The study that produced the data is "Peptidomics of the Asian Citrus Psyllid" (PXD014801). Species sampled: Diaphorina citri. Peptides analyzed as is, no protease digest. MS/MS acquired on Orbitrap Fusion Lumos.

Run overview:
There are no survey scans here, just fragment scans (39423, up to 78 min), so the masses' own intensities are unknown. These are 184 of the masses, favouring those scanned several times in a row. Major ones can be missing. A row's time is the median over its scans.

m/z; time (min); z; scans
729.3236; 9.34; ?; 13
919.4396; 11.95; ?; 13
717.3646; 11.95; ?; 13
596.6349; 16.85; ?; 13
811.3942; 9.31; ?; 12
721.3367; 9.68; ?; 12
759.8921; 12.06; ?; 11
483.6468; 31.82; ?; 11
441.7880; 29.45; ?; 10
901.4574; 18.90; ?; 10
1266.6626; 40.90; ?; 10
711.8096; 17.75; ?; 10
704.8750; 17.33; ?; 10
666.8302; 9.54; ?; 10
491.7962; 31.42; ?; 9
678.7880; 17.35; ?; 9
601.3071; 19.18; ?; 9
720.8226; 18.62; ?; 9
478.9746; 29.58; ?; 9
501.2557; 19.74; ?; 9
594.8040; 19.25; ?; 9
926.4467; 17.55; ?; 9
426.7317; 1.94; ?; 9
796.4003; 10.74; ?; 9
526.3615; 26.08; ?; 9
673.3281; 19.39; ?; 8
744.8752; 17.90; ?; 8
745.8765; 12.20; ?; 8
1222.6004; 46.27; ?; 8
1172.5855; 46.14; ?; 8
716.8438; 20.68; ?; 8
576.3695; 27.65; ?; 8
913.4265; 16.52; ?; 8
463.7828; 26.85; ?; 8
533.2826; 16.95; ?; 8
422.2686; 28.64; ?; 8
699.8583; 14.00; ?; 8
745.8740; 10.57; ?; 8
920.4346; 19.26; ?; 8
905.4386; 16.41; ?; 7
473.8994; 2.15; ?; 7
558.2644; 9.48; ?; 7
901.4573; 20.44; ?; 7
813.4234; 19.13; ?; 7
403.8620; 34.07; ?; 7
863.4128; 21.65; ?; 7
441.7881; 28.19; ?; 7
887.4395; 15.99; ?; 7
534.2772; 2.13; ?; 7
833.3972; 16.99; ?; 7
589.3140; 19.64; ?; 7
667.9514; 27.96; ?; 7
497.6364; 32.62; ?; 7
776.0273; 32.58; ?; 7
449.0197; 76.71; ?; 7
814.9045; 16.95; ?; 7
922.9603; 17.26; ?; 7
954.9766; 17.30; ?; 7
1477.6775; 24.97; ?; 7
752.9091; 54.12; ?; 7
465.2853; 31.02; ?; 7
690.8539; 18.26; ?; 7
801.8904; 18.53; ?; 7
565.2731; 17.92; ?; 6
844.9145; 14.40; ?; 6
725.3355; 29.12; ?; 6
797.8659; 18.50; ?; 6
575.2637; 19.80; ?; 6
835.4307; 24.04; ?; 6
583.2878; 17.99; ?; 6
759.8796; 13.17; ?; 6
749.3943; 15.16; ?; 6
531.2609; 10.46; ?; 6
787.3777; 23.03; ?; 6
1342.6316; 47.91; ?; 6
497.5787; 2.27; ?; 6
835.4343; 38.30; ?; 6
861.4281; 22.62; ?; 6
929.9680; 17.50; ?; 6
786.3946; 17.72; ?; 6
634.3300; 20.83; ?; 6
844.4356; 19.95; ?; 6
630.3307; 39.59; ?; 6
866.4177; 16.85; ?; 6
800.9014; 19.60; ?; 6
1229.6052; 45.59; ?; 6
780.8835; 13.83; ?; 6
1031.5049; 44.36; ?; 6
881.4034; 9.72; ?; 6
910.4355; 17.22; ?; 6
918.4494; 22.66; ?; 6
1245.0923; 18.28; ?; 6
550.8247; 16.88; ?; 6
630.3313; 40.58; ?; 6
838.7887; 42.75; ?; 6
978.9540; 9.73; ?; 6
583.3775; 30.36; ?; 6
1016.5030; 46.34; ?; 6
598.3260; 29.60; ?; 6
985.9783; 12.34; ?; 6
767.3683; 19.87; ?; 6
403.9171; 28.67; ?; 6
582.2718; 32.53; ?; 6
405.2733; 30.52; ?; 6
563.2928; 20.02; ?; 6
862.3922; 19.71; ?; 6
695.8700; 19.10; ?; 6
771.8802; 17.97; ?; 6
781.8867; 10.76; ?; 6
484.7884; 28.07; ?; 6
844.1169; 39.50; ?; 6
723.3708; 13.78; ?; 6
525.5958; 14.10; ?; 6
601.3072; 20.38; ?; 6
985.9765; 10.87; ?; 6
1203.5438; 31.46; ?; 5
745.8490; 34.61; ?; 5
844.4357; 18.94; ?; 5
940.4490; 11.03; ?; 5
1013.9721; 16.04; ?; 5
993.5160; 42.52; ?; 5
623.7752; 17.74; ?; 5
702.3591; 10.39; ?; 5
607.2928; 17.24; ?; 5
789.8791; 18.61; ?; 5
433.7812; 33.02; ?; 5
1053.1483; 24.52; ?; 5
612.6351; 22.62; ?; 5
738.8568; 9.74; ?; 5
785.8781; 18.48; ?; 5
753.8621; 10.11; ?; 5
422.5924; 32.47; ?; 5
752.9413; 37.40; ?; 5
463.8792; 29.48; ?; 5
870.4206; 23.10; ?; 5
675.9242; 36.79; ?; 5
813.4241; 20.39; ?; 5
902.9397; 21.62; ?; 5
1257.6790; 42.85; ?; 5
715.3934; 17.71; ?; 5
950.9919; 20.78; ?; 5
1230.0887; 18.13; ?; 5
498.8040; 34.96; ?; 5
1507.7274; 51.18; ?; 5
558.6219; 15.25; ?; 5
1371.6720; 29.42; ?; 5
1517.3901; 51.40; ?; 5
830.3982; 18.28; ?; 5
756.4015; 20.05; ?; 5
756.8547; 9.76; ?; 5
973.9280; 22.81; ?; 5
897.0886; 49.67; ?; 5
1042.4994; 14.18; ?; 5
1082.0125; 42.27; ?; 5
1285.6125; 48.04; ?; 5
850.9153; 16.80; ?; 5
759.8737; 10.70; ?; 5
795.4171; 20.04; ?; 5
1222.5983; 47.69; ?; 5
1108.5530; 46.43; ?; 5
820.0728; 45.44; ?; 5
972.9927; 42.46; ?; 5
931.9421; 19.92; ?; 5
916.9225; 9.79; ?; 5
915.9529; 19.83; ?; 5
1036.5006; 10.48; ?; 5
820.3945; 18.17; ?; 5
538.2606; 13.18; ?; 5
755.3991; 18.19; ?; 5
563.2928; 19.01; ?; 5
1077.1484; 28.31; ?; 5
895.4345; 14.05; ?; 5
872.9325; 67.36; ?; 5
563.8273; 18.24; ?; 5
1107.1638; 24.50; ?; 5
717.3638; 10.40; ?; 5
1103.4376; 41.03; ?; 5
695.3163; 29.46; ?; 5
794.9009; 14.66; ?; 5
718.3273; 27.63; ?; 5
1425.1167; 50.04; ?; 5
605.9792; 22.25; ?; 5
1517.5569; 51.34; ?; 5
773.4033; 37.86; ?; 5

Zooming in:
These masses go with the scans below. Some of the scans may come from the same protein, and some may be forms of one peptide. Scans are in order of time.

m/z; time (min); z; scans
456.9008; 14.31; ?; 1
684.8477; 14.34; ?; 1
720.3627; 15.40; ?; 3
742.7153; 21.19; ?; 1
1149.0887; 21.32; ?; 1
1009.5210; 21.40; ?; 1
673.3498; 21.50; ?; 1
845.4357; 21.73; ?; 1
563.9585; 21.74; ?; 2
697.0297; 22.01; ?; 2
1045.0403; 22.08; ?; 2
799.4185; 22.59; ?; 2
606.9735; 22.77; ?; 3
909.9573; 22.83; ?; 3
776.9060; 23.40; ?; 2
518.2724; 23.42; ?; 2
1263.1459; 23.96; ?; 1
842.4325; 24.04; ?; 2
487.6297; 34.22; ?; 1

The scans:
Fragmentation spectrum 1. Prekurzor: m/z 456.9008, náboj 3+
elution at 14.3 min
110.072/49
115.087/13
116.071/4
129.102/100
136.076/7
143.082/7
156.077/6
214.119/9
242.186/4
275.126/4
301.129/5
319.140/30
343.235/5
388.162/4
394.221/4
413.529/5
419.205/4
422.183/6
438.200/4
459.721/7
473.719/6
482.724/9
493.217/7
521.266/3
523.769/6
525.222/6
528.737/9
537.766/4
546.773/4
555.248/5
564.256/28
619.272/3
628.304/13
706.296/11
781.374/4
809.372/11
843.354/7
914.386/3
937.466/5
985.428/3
Explained peaks:
- 319.14: y2 +HY
- 706.30: y5 +SYH
- 843.35: y6 +H
- 422.18: y6 2+
- 914.39: y7 +A
- 985.43: y8 +A
- 493.22: y8 2+
- 528.74: y9 2+ +A
- 564.26: y10 2+ +A
- 628.30: y11 2+ +K
- 419.21: y11 3+
- 242.19: b2 +IK
- 301.13: y2-H2O
- 555.25: y10-H2O 2+
- 115.09: int AA-CO
- 143.08: int AA
- 214.12: int AAA
- 275.13: int HH
- 388.16: int HSY
- 525.22: int HSYH
- 110.07: immonium H
- 136.08: immonium Y
Plausible peptides:
1) IKAAAAHSYHHY	very high, 99%

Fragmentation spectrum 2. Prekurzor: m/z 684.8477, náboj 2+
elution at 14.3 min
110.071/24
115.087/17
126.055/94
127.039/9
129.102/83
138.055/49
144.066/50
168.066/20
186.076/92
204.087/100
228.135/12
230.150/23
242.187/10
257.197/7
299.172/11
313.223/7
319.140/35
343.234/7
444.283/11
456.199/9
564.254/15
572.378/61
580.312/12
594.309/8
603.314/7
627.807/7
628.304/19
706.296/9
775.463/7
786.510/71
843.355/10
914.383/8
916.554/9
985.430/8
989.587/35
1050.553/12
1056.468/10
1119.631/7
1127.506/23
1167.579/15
Same neutral mass as scan 1, at another charge and at about the same time. The peaks in common include scan 1's b2, y2, y5, y6, y8, y10 2+ and y11 2+.
Explained peaks:
- 319.14: y2 +HY
- 456.20: y3 +H
- 706.30: y5 +SY
- 843.36: y6 +H
- 985.43: y8 +AA
- 1056.47: y9 +A
- 1127.51: y10 +A
- 564.25: y10 2+
- 628.30: y11 2+ +K
- 242.19: b2 +IK
- 313.22: b3 +A
- 1050.55: b10
- 594.31: b11 2+ +H
- 110.07: immonium H
Plausible peptides:
1) IKAAAAHSYHHY	very high, 99%

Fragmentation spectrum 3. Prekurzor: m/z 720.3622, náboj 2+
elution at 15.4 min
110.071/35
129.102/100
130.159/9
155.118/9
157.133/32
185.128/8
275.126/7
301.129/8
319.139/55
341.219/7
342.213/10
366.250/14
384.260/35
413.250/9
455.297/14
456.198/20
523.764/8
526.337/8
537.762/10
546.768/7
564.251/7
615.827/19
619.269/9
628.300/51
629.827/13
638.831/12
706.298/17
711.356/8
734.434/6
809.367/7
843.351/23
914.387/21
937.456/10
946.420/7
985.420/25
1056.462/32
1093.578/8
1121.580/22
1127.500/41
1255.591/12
Relative to scan 2, this peptide measures about 71.03 Da heavier. Recurring here: scan 2's y3, y5, y6, y8, y9, y10, y10 2+ and y11 2+. Shifted by that mass, divided by the ion's charge: that scan's b3 to 384.26 (b4 here), b10 to 1121.58 (b11 here), b11 2+ to 629.83 (b12 2+ here).
Explained peaks:
- 319.14: y2 +HY
- 456.20: y3 +H
- 706.30: y5 +SY
- 843.35: y6 +H
- 914.39: y7 +A
- 985.42: y8 +A
- 1056.46: y9 +A
- 1127.50: y10 +A
- 564.25: y10 2+
- 1255.59: y11 +K
- 628.30: y11 2+
- 185.13: b2 +AI
- 384.26: b4 +KA
- 455.30: b5 +A
- 526.34: b6 +A
- 734.43: b8 +AH
- 1121.58: b11 +SYH
- 629.83: b12 2+ +H
- 301.13: y2-H2O
- 366.25: b4-H2O
- 157.13: a2
- 711.36: prec-H2O 2+
- 275.13: int HH
- 342.21: int KAAA
- 110.07: immonium H
Plausible peptides:
1) AIKAAAAHSYHHY	very high, 99%

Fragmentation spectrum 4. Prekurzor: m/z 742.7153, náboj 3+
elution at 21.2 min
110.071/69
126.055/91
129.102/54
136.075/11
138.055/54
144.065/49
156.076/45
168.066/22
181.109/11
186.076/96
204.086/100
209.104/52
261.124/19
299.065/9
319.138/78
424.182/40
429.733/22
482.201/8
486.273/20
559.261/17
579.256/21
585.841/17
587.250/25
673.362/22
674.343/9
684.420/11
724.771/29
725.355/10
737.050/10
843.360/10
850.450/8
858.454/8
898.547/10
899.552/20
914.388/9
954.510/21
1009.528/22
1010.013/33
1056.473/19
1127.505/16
Against scan 3, the neutral mass is about 786.41 Da heavier. The peaks in common include scan 3's y2, y6, y7, y9 and y10.
Explained peaks:
- 319.14: y2 +HY
- 843.36: y6
- 914.39: y7 +A
- 1056.47: y9 +AA
- 1127.51: y10 +A
- 1009.53: y18 2+
- 209.10: b2 +HA
- 674.34: b6
- 858.45: b8 +LA
- 429.73: b8 2+
- 486.27: b9 2+ +I
- 585.84: b11 2+ +KA
- 954.51: b18 2+
- 181.11: a2
- 737.05: prec-NH3 3+
- 110.07: immonium H
- 136.08: immonium Y
Plausible peptides:
1) HAKAEHLAIKAAAAHSYHHY	high, 90%

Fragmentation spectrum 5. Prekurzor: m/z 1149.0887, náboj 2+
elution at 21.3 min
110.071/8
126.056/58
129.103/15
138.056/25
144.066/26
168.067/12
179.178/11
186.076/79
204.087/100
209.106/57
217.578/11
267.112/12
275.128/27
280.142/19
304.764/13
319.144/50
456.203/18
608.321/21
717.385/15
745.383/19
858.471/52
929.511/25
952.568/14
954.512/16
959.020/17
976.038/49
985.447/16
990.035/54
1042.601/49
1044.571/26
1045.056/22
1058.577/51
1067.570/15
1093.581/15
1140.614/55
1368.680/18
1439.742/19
Against scan 4, the neutral mass is about 71.04 Da heavier. Shared peaks include scan 4's y2. Shifted by that mass, divided by the ion's charge: scan 4's b2 to 280.14 (b3 here), b6 to 745.38 (b7 here), b8 to 929.51 (b9 here), b18 2+ to 990.04 (b19 2+ here), y7 to 985.45 (y8 here).
Explained peaks:
- 319.14: y2 +HY
- 456.20: y3 +H
- 985.45: y8
- 1368.68: y12
- 1439.74: y13 +A
- 1045.06: y19 2+
- 209.11: b2 +AH
- 280.14: b3 +A
- 608.32: b6 +KAE
- 745.38: b7 +H
- 858.47: b8 +L
- 929.51: b9 +A
- 1042.60: b10 +I
- 990.04: b19 2+
- 1058.58: b20 2+ +H
- 717.39: a7
- 110.07: immonium H
Plausible peptides:
1) AHAKAEHLAIKAAAAHSYHHY	high, 90%

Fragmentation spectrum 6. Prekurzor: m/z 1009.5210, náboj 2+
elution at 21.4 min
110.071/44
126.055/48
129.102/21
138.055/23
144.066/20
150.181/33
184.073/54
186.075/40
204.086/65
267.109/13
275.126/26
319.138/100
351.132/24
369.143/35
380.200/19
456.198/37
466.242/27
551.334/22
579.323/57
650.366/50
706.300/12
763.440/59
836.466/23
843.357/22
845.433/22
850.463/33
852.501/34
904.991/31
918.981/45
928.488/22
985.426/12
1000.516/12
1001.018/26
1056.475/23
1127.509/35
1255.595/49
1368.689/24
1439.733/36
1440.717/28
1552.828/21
Compared with scan 4, the neutral mass is about 208.10 Da lighter. Recurring here: that scan's y2, y6, y9 and y10. Shifted by that mass, divided by the ion's charge: scan 4's b6 to 466.24 (b4 here), b8 to 650.37 (b6 here), b18 2+ to 850.46 (b16 2+ here), y7 to 706.30 (y5 here).
Explained peaks:
- 319.14: y2 +HY
- 456.20: y3 +H
- 706.30: y5 +SY
- 843.36: y6 +H
- 985.43: y8 +AA
- 1056.48: y9 +A
- 1127.51: y10 +A
- 1255.60: y11 +K
- 1368.69: y12 +I
- 1439.73: y13 +A
- 1552.83: y14 +L
- 845.43: y15 2+ +H
- 466.24: b4
- 579.32: b5 +L
- 650.37: b6 +A
- 763.44: b7 +I
- 850.46: b16 2+
- 918.98: b17 2+ +H
- 551.33: a5
- 1000.52: prec-H2O 2+
- 1001.02: prec-NH3 2+
- 267.11: int EH
- 275.13: int HH
- 110.07: immonium H
Plausible peptides:
1) KAEHLAIKAAAAHSYHHY	very high, 99%

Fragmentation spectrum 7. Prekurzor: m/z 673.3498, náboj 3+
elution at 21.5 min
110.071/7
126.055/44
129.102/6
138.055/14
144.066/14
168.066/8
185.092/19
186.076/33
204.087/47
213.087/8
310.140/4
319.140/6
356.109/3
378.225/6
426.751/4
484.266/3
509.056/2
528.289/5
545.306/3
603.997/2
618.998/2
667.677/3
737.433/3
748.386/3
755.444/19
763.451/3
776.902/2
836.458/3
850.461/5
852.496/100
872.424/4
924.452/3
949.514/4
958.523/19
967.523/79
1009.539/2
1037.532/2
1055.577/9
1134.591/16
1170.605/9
Same neutral mass as scan 6, at another charge and at about the same time. The peaks in common include scan 6's b7, b16 2+ and y2.
Explained peaks:
- 319.14: y2 +HY
- 310.14: y4 2+ +YH
- 776.90: y14 2+
- 763.45: b7
- 850.46: b16 2+
- 667.68: prec-NH3 3+
- 110.07: immonium H
Plausible peptides:
1) KAEHLAIKAAAAHSYHHY	low, 60%

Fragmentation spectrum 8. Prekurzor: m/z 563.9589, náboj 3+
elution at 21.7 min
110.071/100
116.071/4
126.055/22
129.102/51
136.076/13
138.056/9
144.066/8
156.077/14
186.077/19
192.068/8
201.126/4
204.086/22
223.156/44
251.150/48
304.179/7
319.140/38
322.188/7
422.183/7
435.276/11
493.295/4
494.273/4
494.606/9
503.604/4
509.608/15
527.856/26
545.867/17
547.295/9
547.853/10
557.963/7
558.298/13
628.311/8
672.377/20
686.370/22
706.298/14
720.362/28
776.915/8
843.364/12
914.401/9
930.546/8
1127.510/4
Against scan 3, the neutral mass is about 250.15 Da heavier. Shared peaks include that scan's y2, y5, y6, y7, y10 and y11 2+. Shifted by that mass: that scan's b2 to 435.28 (b4 here).
Explained peaks:
- 319.14: y2 +HY
- 706.30: y5 +SYH
- 843.36: y6 +H
- 422.18: y6 2+
- 914.40: y7 +A
- 1127.51: y10 +AAA
- 628.31: y11 2+ +K
- 720.36: y13 2+ +AI
- 776.92: y14 2+ +L
- 251.15: b2 +HL
- 322.19: b3 +A
- 435.28: b4 +I
- 686.37: b13 2+
- 304.18: b3-H2O
- 223.16: a2
- 557.96: prec-H2O 3+
- 558.30: prec-NH3 3+
- 110.07: immonium H
- 136.08: immonium Y
Plausible peptides:
1) HLAIKAAAAHSYHHY	very high, 99%

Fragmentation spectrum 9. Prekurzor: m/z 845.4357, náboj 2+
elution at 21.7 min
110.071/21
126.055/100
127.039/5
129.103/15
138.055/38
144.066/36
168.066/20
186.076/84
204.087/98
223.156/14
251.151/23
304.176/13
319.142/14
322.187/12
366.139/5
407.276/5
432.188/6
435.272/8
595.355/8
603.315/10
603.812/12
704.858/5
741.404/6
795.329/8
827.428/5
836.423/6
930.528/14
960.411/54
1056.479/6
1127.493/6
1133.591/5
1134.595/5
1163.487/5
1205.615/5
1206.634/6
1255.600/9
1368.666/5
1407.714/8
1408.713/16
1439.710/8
The same neutral mass as scan 8, in a different charge state and at about the same time. Shared peaks include that scan's b2, b3, b4, y2 and y10.
Explained peaks:
- 319.14: y2 +HY
- 1056.48: y9
- 1127.49: y10 +A
- 1255.60: y11 +K
- 1368.67: y12 +I
- 1439.71: y13 +A
- 251.15: b2 +HL
- 322.19: b3 +A
- 435.27: b4 +I
- 304.18: b3-H2O
- 223.16: a2
- 407.28: a4
- 836.42: prec-H2O 2+
- 110.07: immonium H
Plausible peptides:
1) HLAIKAAAAHSYHHY	high, 90%

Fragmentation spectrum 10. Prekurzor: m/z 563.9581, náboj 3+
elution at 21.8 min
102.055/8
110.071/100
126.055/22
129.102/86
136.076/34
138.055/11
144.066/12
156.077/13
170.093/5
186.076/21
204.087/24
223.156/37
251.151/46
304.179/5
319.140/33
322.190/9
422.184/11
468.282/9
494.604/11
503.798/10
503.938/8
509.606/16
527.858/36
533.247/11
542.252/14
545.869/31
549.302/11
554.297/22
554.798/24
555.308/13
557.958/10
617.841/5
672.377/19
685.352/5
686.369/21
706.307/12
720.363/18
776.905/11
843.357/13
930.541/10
Same precursor as scan 8 and at about the same time. Shared peaks include scan 8's b3, b13 2+, y2, y5, y6, y6 2+, y13 2+ and y14 2+.
Explained peaks:
- 319.14: y2 +HY
- 706.31: y5 +SYH
- 843.36: y6 +H
- 422.18: y6 2+
- 720.36: y13 2+
- 776.91: y14 2+ +L
- 251.15: b2 +HL
- 322.19: b3 +A
- 617.84: b12 2+
- 686.37: b13 2+ +H
- 304.18: b3-H2O
- 223.16: a2
- 557.96: prec-H2O 3+
- 110.07: immonium H
- 136.08: immonium Y
Plausible peptides:
1) HLAIKAAAAHSYHHY	very high, 99%

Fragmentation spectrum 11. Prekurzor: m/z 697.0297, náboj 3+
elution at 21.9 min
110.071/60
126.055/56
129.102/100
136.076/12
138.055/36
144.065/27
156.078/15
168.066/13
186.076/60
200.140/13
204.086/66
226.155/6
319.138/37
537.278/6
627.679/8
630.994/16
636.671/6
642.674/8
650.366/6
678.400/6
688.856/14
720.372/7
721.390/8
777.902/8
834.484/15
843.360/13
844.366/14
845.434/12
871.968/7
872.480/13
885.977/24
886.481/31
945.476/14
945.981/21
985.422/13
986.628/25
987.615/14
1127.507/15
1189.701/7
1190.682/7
Compared with scan 6, the neutral mass is about 71.04 Da heavier. The peaks in common include scan 6's y2, y6, y8, y10 and y15 2+. Shifted by that mass, divided by the ion's charge: scan 6's b4 to 537.28 (b5 here), b5 to 650.37 (b6 here), b6 to 721.39 (b7 here), b7 to 834.48 (b8 here), b16 2+ to 885.98 (b17 2+ here).
Explained peaks:
- 319.14: y2 +HY
- 843.36: y6
- 985.42: y8 +AA
- 1127.51: y10 +AA
- 720.37: y13 2+ +AIK
- 845.43: y15 2+ +HL
- 945.48: y17 2+ +AE
- 200.14: b2 +AK
- 537.28: b5 +AEH
- 650.37: b6 +L
- 721.39: b7 +A
- 834.48: b8 +I
- 885.98: b17 2+
- 945.98: b18-NH3 2+
- 110.07: immonium H
- 136.08: immonium Y
- 886.48: b17 2+ isotope
Plausible peptides:
1) AKAEHLAIKAAAAHSYHHY	very high, 99%

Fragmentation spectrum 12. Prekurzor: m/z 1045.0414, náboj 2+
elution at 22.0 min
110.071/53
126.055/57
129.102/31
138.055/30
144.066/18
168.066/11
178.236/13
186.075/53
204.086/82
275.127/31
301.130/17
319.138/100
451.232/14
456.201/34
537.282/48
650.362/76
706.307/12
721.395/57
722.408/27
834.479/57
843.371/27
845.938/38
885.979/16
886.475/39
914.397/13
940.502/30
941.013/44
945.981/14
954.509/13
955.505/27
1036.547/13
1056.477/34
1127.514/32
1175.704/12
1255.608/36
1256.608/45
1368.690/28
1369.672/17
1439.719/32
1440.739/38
Same neutral mass as scan 11, in a different charge state and at about the same time. The peaks in common include scan 11's b5, b6, b7, b8, b17 2+, y2, y6 and y10.
Explained peaks:
- 319.14: y2 +HY
- 456.20: y3 +H
- 706.31: y5 +SY
- 843.37: y6 +H
- 914.40: y7 +A
- 1056.48: y9 +AA
- 1127.51: y10 +A
- 1255.61: y11 +K
- 1368.69: y12 +I
- 1439.72: y13 +A
- 537.28: b5
- 650.36: b6 +L
- 721.40: b7 +A
- 834.48: b8 +I
- 1175.70: b12
- 885.98: b17 2+
- 954.51: b18 2+ +H
- 301.13: y2-H2O
- 945.98: b18-NH3 2+
- 1036.55: prec-NH3 2+
- 275.13: int HH
- 451.23: int AEHL
- 110.07: immonium H
- 1256.61: y11 isotope
Plausible peptides:
1) AKAEHLAIKAAAAHSYHHY	very high, 99%

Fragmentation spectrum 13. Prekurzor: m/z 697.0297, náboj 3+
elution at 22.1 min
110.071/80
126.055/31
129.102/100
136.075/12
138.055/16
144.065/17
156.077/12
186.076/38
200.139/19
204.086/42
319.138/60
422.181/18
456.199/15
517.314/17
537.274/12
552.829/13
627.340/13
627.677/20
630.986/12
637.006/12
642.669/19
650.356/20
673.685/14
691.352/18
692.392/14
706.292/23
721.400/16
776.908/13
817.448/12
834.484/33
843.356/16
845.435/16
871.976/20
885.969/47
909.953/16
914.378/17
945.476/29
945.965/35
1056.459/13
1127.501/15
The same precursor as scan 11 and at about the same time. The peaks in common include that scan's b7, b8, b17 2+, y2, y6, y10, y15 2+ and y17 2+.
Explained peaks:
- 319.14: y2 +HY
- 456.20: y3 +H
- 706.29: y5 +SY
- 843.36: y6 +H
- 422.18: y6 2+
- 914.38: y7 +A
- 1056.46: y9 +AA
- 1127.50: y10 +A
- 776.91: y14 2+
- 845.44: y15 2+ +H
- 909.95: y16 2+ +E
- 945.48: y17 2+ +A
- 200.14: b2 +AK
- 537.27: b5 +AEH
- 650.36: b6 +L
- 721.40: b7 +A
- 834.48: b8 +I
- 517.31: b10 2+ +KA
- 552.83: b11 2+ +A
- 692.39: b14 2+ +AAH
- 817.45: b16 2+ +SY
- 885.97: b17 2+ +H
- 691.35: prec-NH3 3+
- 110.07: immonium H
- 136.08: immonium Y
Plausible peptides:
1) AKAEHLAIKAAAAHSYHHY	very high, 99%

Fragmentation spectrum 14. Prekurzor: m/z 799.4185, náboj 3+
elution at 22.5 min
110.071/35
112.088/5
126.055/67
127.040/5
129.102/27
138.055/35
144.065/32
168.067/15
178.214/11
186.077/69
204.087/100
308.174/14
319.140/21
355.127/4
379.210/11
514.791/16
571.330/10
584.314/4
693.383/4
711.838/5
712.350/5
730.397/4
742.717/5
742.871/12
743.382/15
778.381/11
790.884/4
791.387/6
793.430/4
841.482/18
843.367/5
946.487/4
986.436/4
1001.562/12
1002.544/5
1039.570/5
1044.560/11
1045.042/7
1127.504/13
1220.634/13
Relative to scan 5, this peptide measures about 99.07 Da heavier. The peaks in common include scan 5's y2 and y19 2+. Moved by the same mass, divided by the ion's charge: that scan's b2 to 308.17 (b3 here), b3 to 379.21 (b4 here), b19 2+ to 1039.57 (b20 2+ here).
Explained peaks:
- 319.14: y2 +HY
- 843.37: y6
- 1127.50: y10
- 1045.04: y19 2+
- 742.72: y20 3+ +H
- 308.17: b3 +VAH
- 379.21: b4 +A
- 514.79: b10 2+
- 571.33: b11 2+ +I
- 1039.57: b20 2+
- 110.07: immonium H
Plausible peptides:
1) VAHAKAEHLAIKAAAAHSYHHY	high, 90%

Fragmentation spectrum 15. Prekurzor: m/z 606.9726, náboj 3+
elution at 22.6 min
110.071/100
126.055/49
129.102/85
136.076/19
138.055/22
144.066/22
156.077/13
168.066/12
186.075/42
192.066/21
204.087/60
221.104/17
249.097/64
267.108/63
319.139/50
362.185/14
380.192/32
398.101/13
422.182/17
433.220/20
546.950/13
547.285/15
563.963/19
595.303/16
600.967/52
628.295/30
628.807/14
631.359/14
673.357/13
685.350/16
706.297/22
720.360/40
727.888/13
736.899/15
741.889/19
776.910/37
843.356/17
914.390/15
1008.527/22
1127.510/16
Relative to scan 9, this peptide measures about 129.04 Da heavier. Recurring here: that scan's y2 and y10. Shifted by that mass: that scan's b2 to 380.19 (b3 here).
Explained peaks:
- 319.14: y2 +HY
- 706.30: y5 +SYH
- 843.36: y6 +H
- 422.18: y6 2+
- 914.39: y7 +A
- 1127.51: y10 +AAA
- 628.30: y11 2+ +K
- 720.36: y13 2+ +AI
- 776.91: y14 2+ +L
- 267.11: b2 +EH
- 380.19: b3 +L
- 249.10: b2-H2O
- 362.19: b3-H2O
- 433.22: b4-H2O
- 673.36: b13-H2O 2+
- 741.89: b14-H2O 2+
- 600.97: prec-H2O 3+
- 110.07: immonium H
- 136.08: immonium Y
Plausible peptides:
1) EHLAIKAAAAHSYHHY	very high, 99%

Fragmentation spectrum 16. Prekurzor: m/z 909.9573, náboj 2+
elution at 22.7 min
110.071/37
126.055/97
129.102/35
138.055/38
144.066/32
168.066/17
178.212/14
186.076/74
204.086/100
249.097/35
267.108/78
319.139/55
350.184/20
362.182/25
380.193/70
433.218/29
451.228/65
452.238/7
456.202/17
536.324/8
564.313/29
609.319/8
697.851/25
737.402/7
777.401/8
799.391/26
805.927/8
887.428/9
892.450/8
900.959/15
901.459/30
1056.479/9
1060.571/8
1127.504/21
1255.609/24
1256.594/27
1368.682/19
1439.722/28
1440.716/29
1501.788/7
The same neutral mass as scan 15, in a different charge state and at about the same time. The peaks in common include that scan's b2, b3, y2 and y10.
Explained peaks:
- 319.14: y2 +HY
- 456.20: y3 +H
- 1056.48: y9
- 1127.50: y10 +A
- 1255.61: y11 +K
- 1368.68: y12 +I
- 1439.72: y13 +A
- 267.11: b2 +EH
- 380.19: b3 +L
- 451.23: b4 +A
- 564.31: b5 +I
- 249.10: b2-H2O
- 362.18: b3-H2O
- 433.22: b4-H2O
- 900.96: prec-H2O 2+
- 901.46: prec-NH3 2+
- 110.07: immonium H
- 1440.72: y13 isotope
Plausible peptides:
1) EHLAIKAAAAHSYHHY	very high, 99%

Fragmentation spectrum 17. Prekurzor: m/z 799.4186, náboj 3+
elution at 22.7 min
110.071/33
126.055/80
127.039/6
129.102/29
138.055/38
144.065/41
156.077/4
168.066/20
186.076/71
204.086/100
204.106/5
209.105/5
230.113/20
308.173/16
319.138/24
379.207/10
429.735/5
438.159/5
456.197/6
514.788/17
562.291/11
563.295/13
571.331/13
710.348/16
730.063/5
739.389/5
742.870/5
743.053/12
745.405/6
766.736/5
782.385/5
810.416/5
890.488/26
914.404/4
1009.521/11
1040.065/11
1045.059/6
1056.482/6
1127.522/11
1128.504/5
The same precursor as scan 14 and at about the same time. Recurring here: that scan's b3, b4, b10 2+, b11 2+, y2, y10 and y19 2+.
Explained peaks:
- 319.14: y2 +HY
- 456.20: y3 +H
- 914.40: y7
- 1056.48: y9 +AA
- 1127.52: y10 +A
- 1009.52: y18 2+
- 1045.06: y19 2+ +A
- 308.17: b3 +VAH
- 379.21: b4 +A
- 514.79: b10 2+
- 571.33: b11 2+ +I
- 110.07: immonium H
Plausible peptides:
1) VAHAKAEHLAIKAAAAHSYHHY	high, 90%

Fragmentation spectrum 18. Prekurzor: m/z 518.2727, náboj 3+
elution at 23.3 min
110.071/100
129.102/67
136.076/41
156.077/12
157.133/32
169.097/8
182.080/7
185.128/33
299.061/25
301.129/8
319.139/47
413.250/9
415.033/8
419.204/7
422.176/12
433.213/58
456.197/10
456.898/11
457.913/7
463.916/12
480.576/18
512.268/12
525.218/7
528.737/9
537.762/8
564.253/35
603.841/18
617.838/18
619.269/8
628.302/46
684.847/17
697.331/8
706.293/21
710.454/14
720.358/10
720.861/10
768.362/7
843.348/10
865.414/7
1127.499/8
Compared with scan 3, the neutral mass is about 113.09 Da heavier. Recurring here: scan 3's y2, y3, y5, y6, y10, y10 2+ and y11 2+.
Explained peaks:
- 182.08: y1 +Y
- 319.14: y2 +H
- 456.20: y3 +H
- 619.27: y4 +Y
- 706.29: y5 +S
- 843.35: y6 +H
- 422.18: y6 2+
- 528.74: y9 2+ +AAA
- 1127.50: y10 +A
- 564.25: y10 2+
- 628.30: y11 2+ +K
- 419.20: y11 3+
- 684.85: y12 2+ +I
- 456.90: y12 3+
- 720.36: y13 2+ +A
- 480.58: y13 3+
- 185.13: b2 +LA
- 710.45: b8
- 617.84: b12 2+
- 301.13: y2-H2O
- 157.13: a2
- 512.27: prec-H2O 3+
- 525.22: int HSYH
- 110.07: immonium H
- 136.08: immonium Y
- 720.86: y13 2+ isotope
Plausible peptides:
1) LAIKAAAAHSYHHY	very high, 99%

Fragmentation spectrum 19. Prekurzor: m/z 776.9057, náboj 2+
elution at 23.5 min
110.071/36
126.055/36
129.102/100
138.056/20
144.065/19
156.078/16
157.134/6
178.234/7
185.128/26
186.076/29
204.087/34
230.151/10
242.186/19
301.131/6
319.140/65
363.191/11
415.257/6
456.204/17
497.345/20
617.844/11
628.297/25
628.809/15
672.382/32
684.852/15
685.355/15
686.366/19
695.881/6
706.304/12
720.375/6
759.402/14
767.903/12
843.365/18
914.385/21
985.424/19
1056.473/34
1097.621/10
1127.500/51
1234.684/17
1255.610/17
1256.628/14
The same neutral mass as scan 18, at another charge and at about the same time. Recurring here: that scan's y2, y3, y5, y6, y10, y11 2+, y12 2+ and y13 2+.
Explained peaks:
- 319.14: y2 +HY
- 456.20: y3 +H
- 706.30: y5 +SY
- 843.37: y6 +H
- 914.39: y7 +A
- 985.42: y8 +A
- 1056.47: y9 +A
- 1127.50: y10 +A
- 1255.61: y11 +K
- 628.30: y11 2+
- 684.85: y12 2+ +I
- 720.38: y13 2+ +A
- 185.13: b2 +LA
- 497.35: b5 +IKA
- 1097.62: b11
- 1234.68: b12 +H
- 617.84: b12 2+
- 686.37: b13 2+ +H
- 301.13: y2-H2O
- 415.26: b9-H2O 2+
- 157.13: a2
- 767.90: prec-H2O 2+
- 110.07: immonium H
- 685.36: y12 2+ isotope
Plausible peptides:
1) LAIKAAAAHSYHHY	very high, 99%

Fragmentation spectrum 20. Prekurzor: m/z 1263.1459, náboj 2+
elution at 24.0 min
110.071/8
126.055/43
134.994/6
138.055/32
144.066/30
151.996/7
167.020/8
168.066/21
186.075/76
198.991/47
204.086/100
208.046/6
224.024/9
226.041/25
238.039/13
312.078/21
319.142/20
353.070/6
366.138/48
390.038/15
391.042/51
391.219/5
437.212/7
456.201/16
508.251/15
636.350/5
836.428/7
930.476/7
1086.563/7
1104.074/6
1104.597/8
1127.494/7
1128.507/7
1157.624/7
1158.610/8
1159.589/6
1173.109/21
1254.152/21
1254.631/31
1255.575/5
Compared with scan 17, the neutral mass is about 129.04 Da heavier. Shared peaks include that scan's y2 and y3. Moved by the same mass: scan 17's b3 to 437.21 (b4 here), b4 to 508.25 (b5 here).
Explained peaks:
- 319.14: y2 +HY
- 456.20: y3 +H
- 1127.49: y10
- 1255.58: y11 +K
- 437.21: b4
- 508.25: b5 +A
- 636.35: b6 +K
- 836.43: b8 +AE
- 1086.56: b10 +HL
- 1157.62: b11 +A
- 1104.07: b21 2+
- 1254.15: prec-H2O 2+
- 1254.63: prec-NH3 2+
- 110.07: immonium H
- 1128.51: y10 isotope
Plausible peptides:
1) EVAHAKAEHLAIKAAAAHSYHHY	high, 90%

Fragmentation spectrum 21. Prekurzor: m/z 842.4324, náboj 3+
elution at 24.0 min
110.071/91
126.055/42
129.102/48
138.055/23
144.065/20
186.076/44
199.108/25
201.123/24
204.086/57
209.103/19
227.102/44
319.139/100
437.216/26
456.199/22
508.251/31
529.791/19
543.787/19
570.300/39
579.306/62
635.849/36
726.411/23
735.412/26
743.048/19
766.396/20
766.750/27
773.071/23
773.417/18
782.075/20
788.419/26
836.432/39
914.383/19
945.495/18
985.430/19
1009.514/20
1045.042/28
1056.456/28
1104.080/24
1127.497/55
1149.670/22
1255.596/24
The same neutral mass as scan 20, at another charge and at about the same time. Recurring here: that scan's b4, b5, b8, b21 2+, y2, y3, y10 and y11.
Explained peaks:
- 319.14: y2 +HY
- 456.20: y3 +H
- 914.38: y7
- 985.43: y8 +A
- 1056.46: y9 +A
- 1127.50: y10 +A
- 1255.60: y11 +K
- 1009.51: y18 2+
- 1045.04: y19 2+ +A
- 766.40: y21 3+ +AH
- 437.22: b4
- 508.25: b5 +A
- 836.43: b8 +KAE
- 543.79: b10 2+ +HL
- 579.31: b11 2+ +A
- 635.85: b12 2+ +I
- 735.41: b14 2+ +KA
- 1104.08: b21 2+
- 570.30: b11-H2O 2+
- 726.41: b14-H2O 2+
- 945.50: b19-NH3 2+
- 201.12: a2
- 209.10: int AH
- 110.07: immonium H
Plausible peptides:
1) EVAHAKAEHLAIKAAAAHSYHHY	very high, 99%

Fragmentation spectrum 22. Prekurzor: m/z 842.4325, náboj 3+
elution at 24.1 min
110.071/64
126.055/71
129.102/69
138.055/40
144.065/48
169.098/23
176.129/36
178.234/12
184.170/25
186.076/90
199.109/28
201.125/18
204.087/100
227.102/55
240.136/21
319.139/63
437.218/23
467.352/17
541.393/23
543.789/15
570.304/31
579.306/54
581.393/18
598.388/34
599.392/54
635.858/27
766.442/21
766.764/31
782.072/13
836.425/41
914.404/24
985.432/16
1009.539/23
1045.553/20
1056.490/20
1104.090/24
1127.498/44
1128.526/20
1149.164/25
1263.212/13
The same precursor as scan 21 and at about the same time. The peaks in common include scan 21's b10 2+, b11 2+, b12 2+, b21 2+, y2, y7, y8 and y10.
Explained peaks:
- 319.14: y2 +HY
- 914.40: y7
- 985.43: y8 +A
- 1056.49: y9 +A
- 1127.50: y10 +A
- 1009.54: y18 2+
- 437.22: b4
- 836.43: b8
- 543.79: b10 2+ +HL
- 579.31: b11 2+ +A
- 635.86: b12 2+ +I
- 1104.09: b21 2+
- 570.30: b11-H2O 2+
- 201.13: a2
- 110.07: immonium H
Plausible peptides:
1) EVAHAKAEHLAIKAAAAHSYHHY	high, 90%

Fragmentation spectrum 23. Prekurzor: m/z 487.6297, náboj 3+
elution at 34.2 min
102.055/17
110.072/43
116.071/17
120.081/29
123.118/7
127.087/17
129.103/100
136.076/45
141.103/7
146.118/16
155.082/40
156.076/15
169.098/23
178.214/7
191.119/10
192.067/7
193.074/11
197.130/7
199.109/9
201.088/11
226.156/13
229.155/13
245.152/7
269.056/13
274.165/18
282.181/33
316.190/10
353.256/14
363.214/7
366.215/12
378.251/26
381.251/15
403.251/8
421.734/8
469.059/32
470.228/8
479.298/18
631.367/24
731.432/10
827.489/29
Explained peaks:
- 156.08: y1 +H
- 631.37: y5
- 316.19: y5 2+
- 827.49: y7 +PV
- 403.25: y11 3+
- 155.08: b2 +GP
- 127.09: a2
- 226.16: a3
- 282.18: int PAL
- 363.21: int PHK
- 381.25: int VPAL
- 110.07: immonium H
Plausible peptides:
1) GPVPALVPVPHKLH	high, 90%

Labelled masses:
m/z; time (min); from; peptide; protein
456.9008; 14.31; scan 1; IKAAAAHSYHHY; Cuticle protein 65-like (A0A1S3DAU1)
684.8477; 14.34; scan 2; IKAAAAHSYHHY; Cuticle protein 65-like (A0A1S3DAU1)
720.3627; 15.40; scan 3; AIKAAAAHSYHHY; Cuticle protein 65-like (A0A1S3DAU1)
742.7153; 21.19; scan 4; HAKAEHLAIKAAAAHSYHHY; Cuticle protein 65-like (A0A1S3DAU1)
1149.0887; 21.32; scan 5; AHAKAEHLAIKAAAAHSYHHY; Cuticle protein 65-like (A0A1S3DAU1)
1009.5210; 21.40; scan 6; KAEHLAIKAAAAHSYHHY; Cuticle protein 65-like (A0A1S3DAU1)
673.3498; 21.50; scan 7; KAEHLAIKAAAAHSYHHY (uncertain); Cuticle protein 65-like (A0A1S3DAU1), if the peptide is right
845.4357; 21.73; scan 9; HLAIKAAAAHSYHHY; Cuticle protein 65-like (A0A1S3DAU1)
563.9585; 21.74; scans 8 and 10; HLAIKAAAAHSYHHY; Cuticle protein 65-like (A0A1S3DAU1)
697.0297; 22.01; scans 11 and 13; AKAEHLAIKAAAAHSYHHY; Cuticle protein 65-like (A0A1S3DAU1)
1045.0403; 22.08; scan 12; AKAEHLAIKAAAAHSYHHY; Cuticle protein 65-like (A0A1S3DAU1)
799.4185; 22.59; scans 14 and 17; VAHAKAEHLAIKAAAAHSYHHY; Cuticle protein 65-like (A0A1S3DAU1)
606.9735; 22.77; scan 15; EHLAIKAAAAHSYHHY; Cuticle protein 65-like (A0A1S3DAU1)
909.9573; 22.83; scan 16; EHLAIKAAAAHSYHHY; Cuticle protein 65-like (A0A1S3DAU1)
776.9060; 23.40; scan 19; LAIKAAAAHSYHHY; Cuticle protein 65-like (A0A1S3DAU1)
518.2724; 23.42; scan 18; LAIKAAAAHSYHHY; Cuticle protein 65-like (A0A1S3DAU1)
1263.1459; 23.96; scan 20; EVAHAKAEHLAIKAAAAHSYHHY; Cuticle protein 65-like (A0A1S3DAU1)
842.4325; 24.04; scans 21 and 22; EVAHAKAEHLAIKAAAAHSYHHY; Cuticle protein 65-like (A0A1S3DAU1)
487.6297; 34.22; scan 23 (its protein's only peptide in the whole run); GPVPALVPVPHKLH; Skin secretory protein xP2-like (A0A1S3D799) (rests on one peptide)

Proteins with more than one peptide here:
- Scans 1, 2, 3, 4, 5, 6, 8, 9, 10, 11, 12, 13, 14, 15, 16, 17, 18, 19, 20, 21 and 22: 11 peptides of Cuticle protein 65-like (LOC103514026, A0A1S3DAU1). These scans cover residues 186-208 of its 208 residues. Scan 7 may belong here too.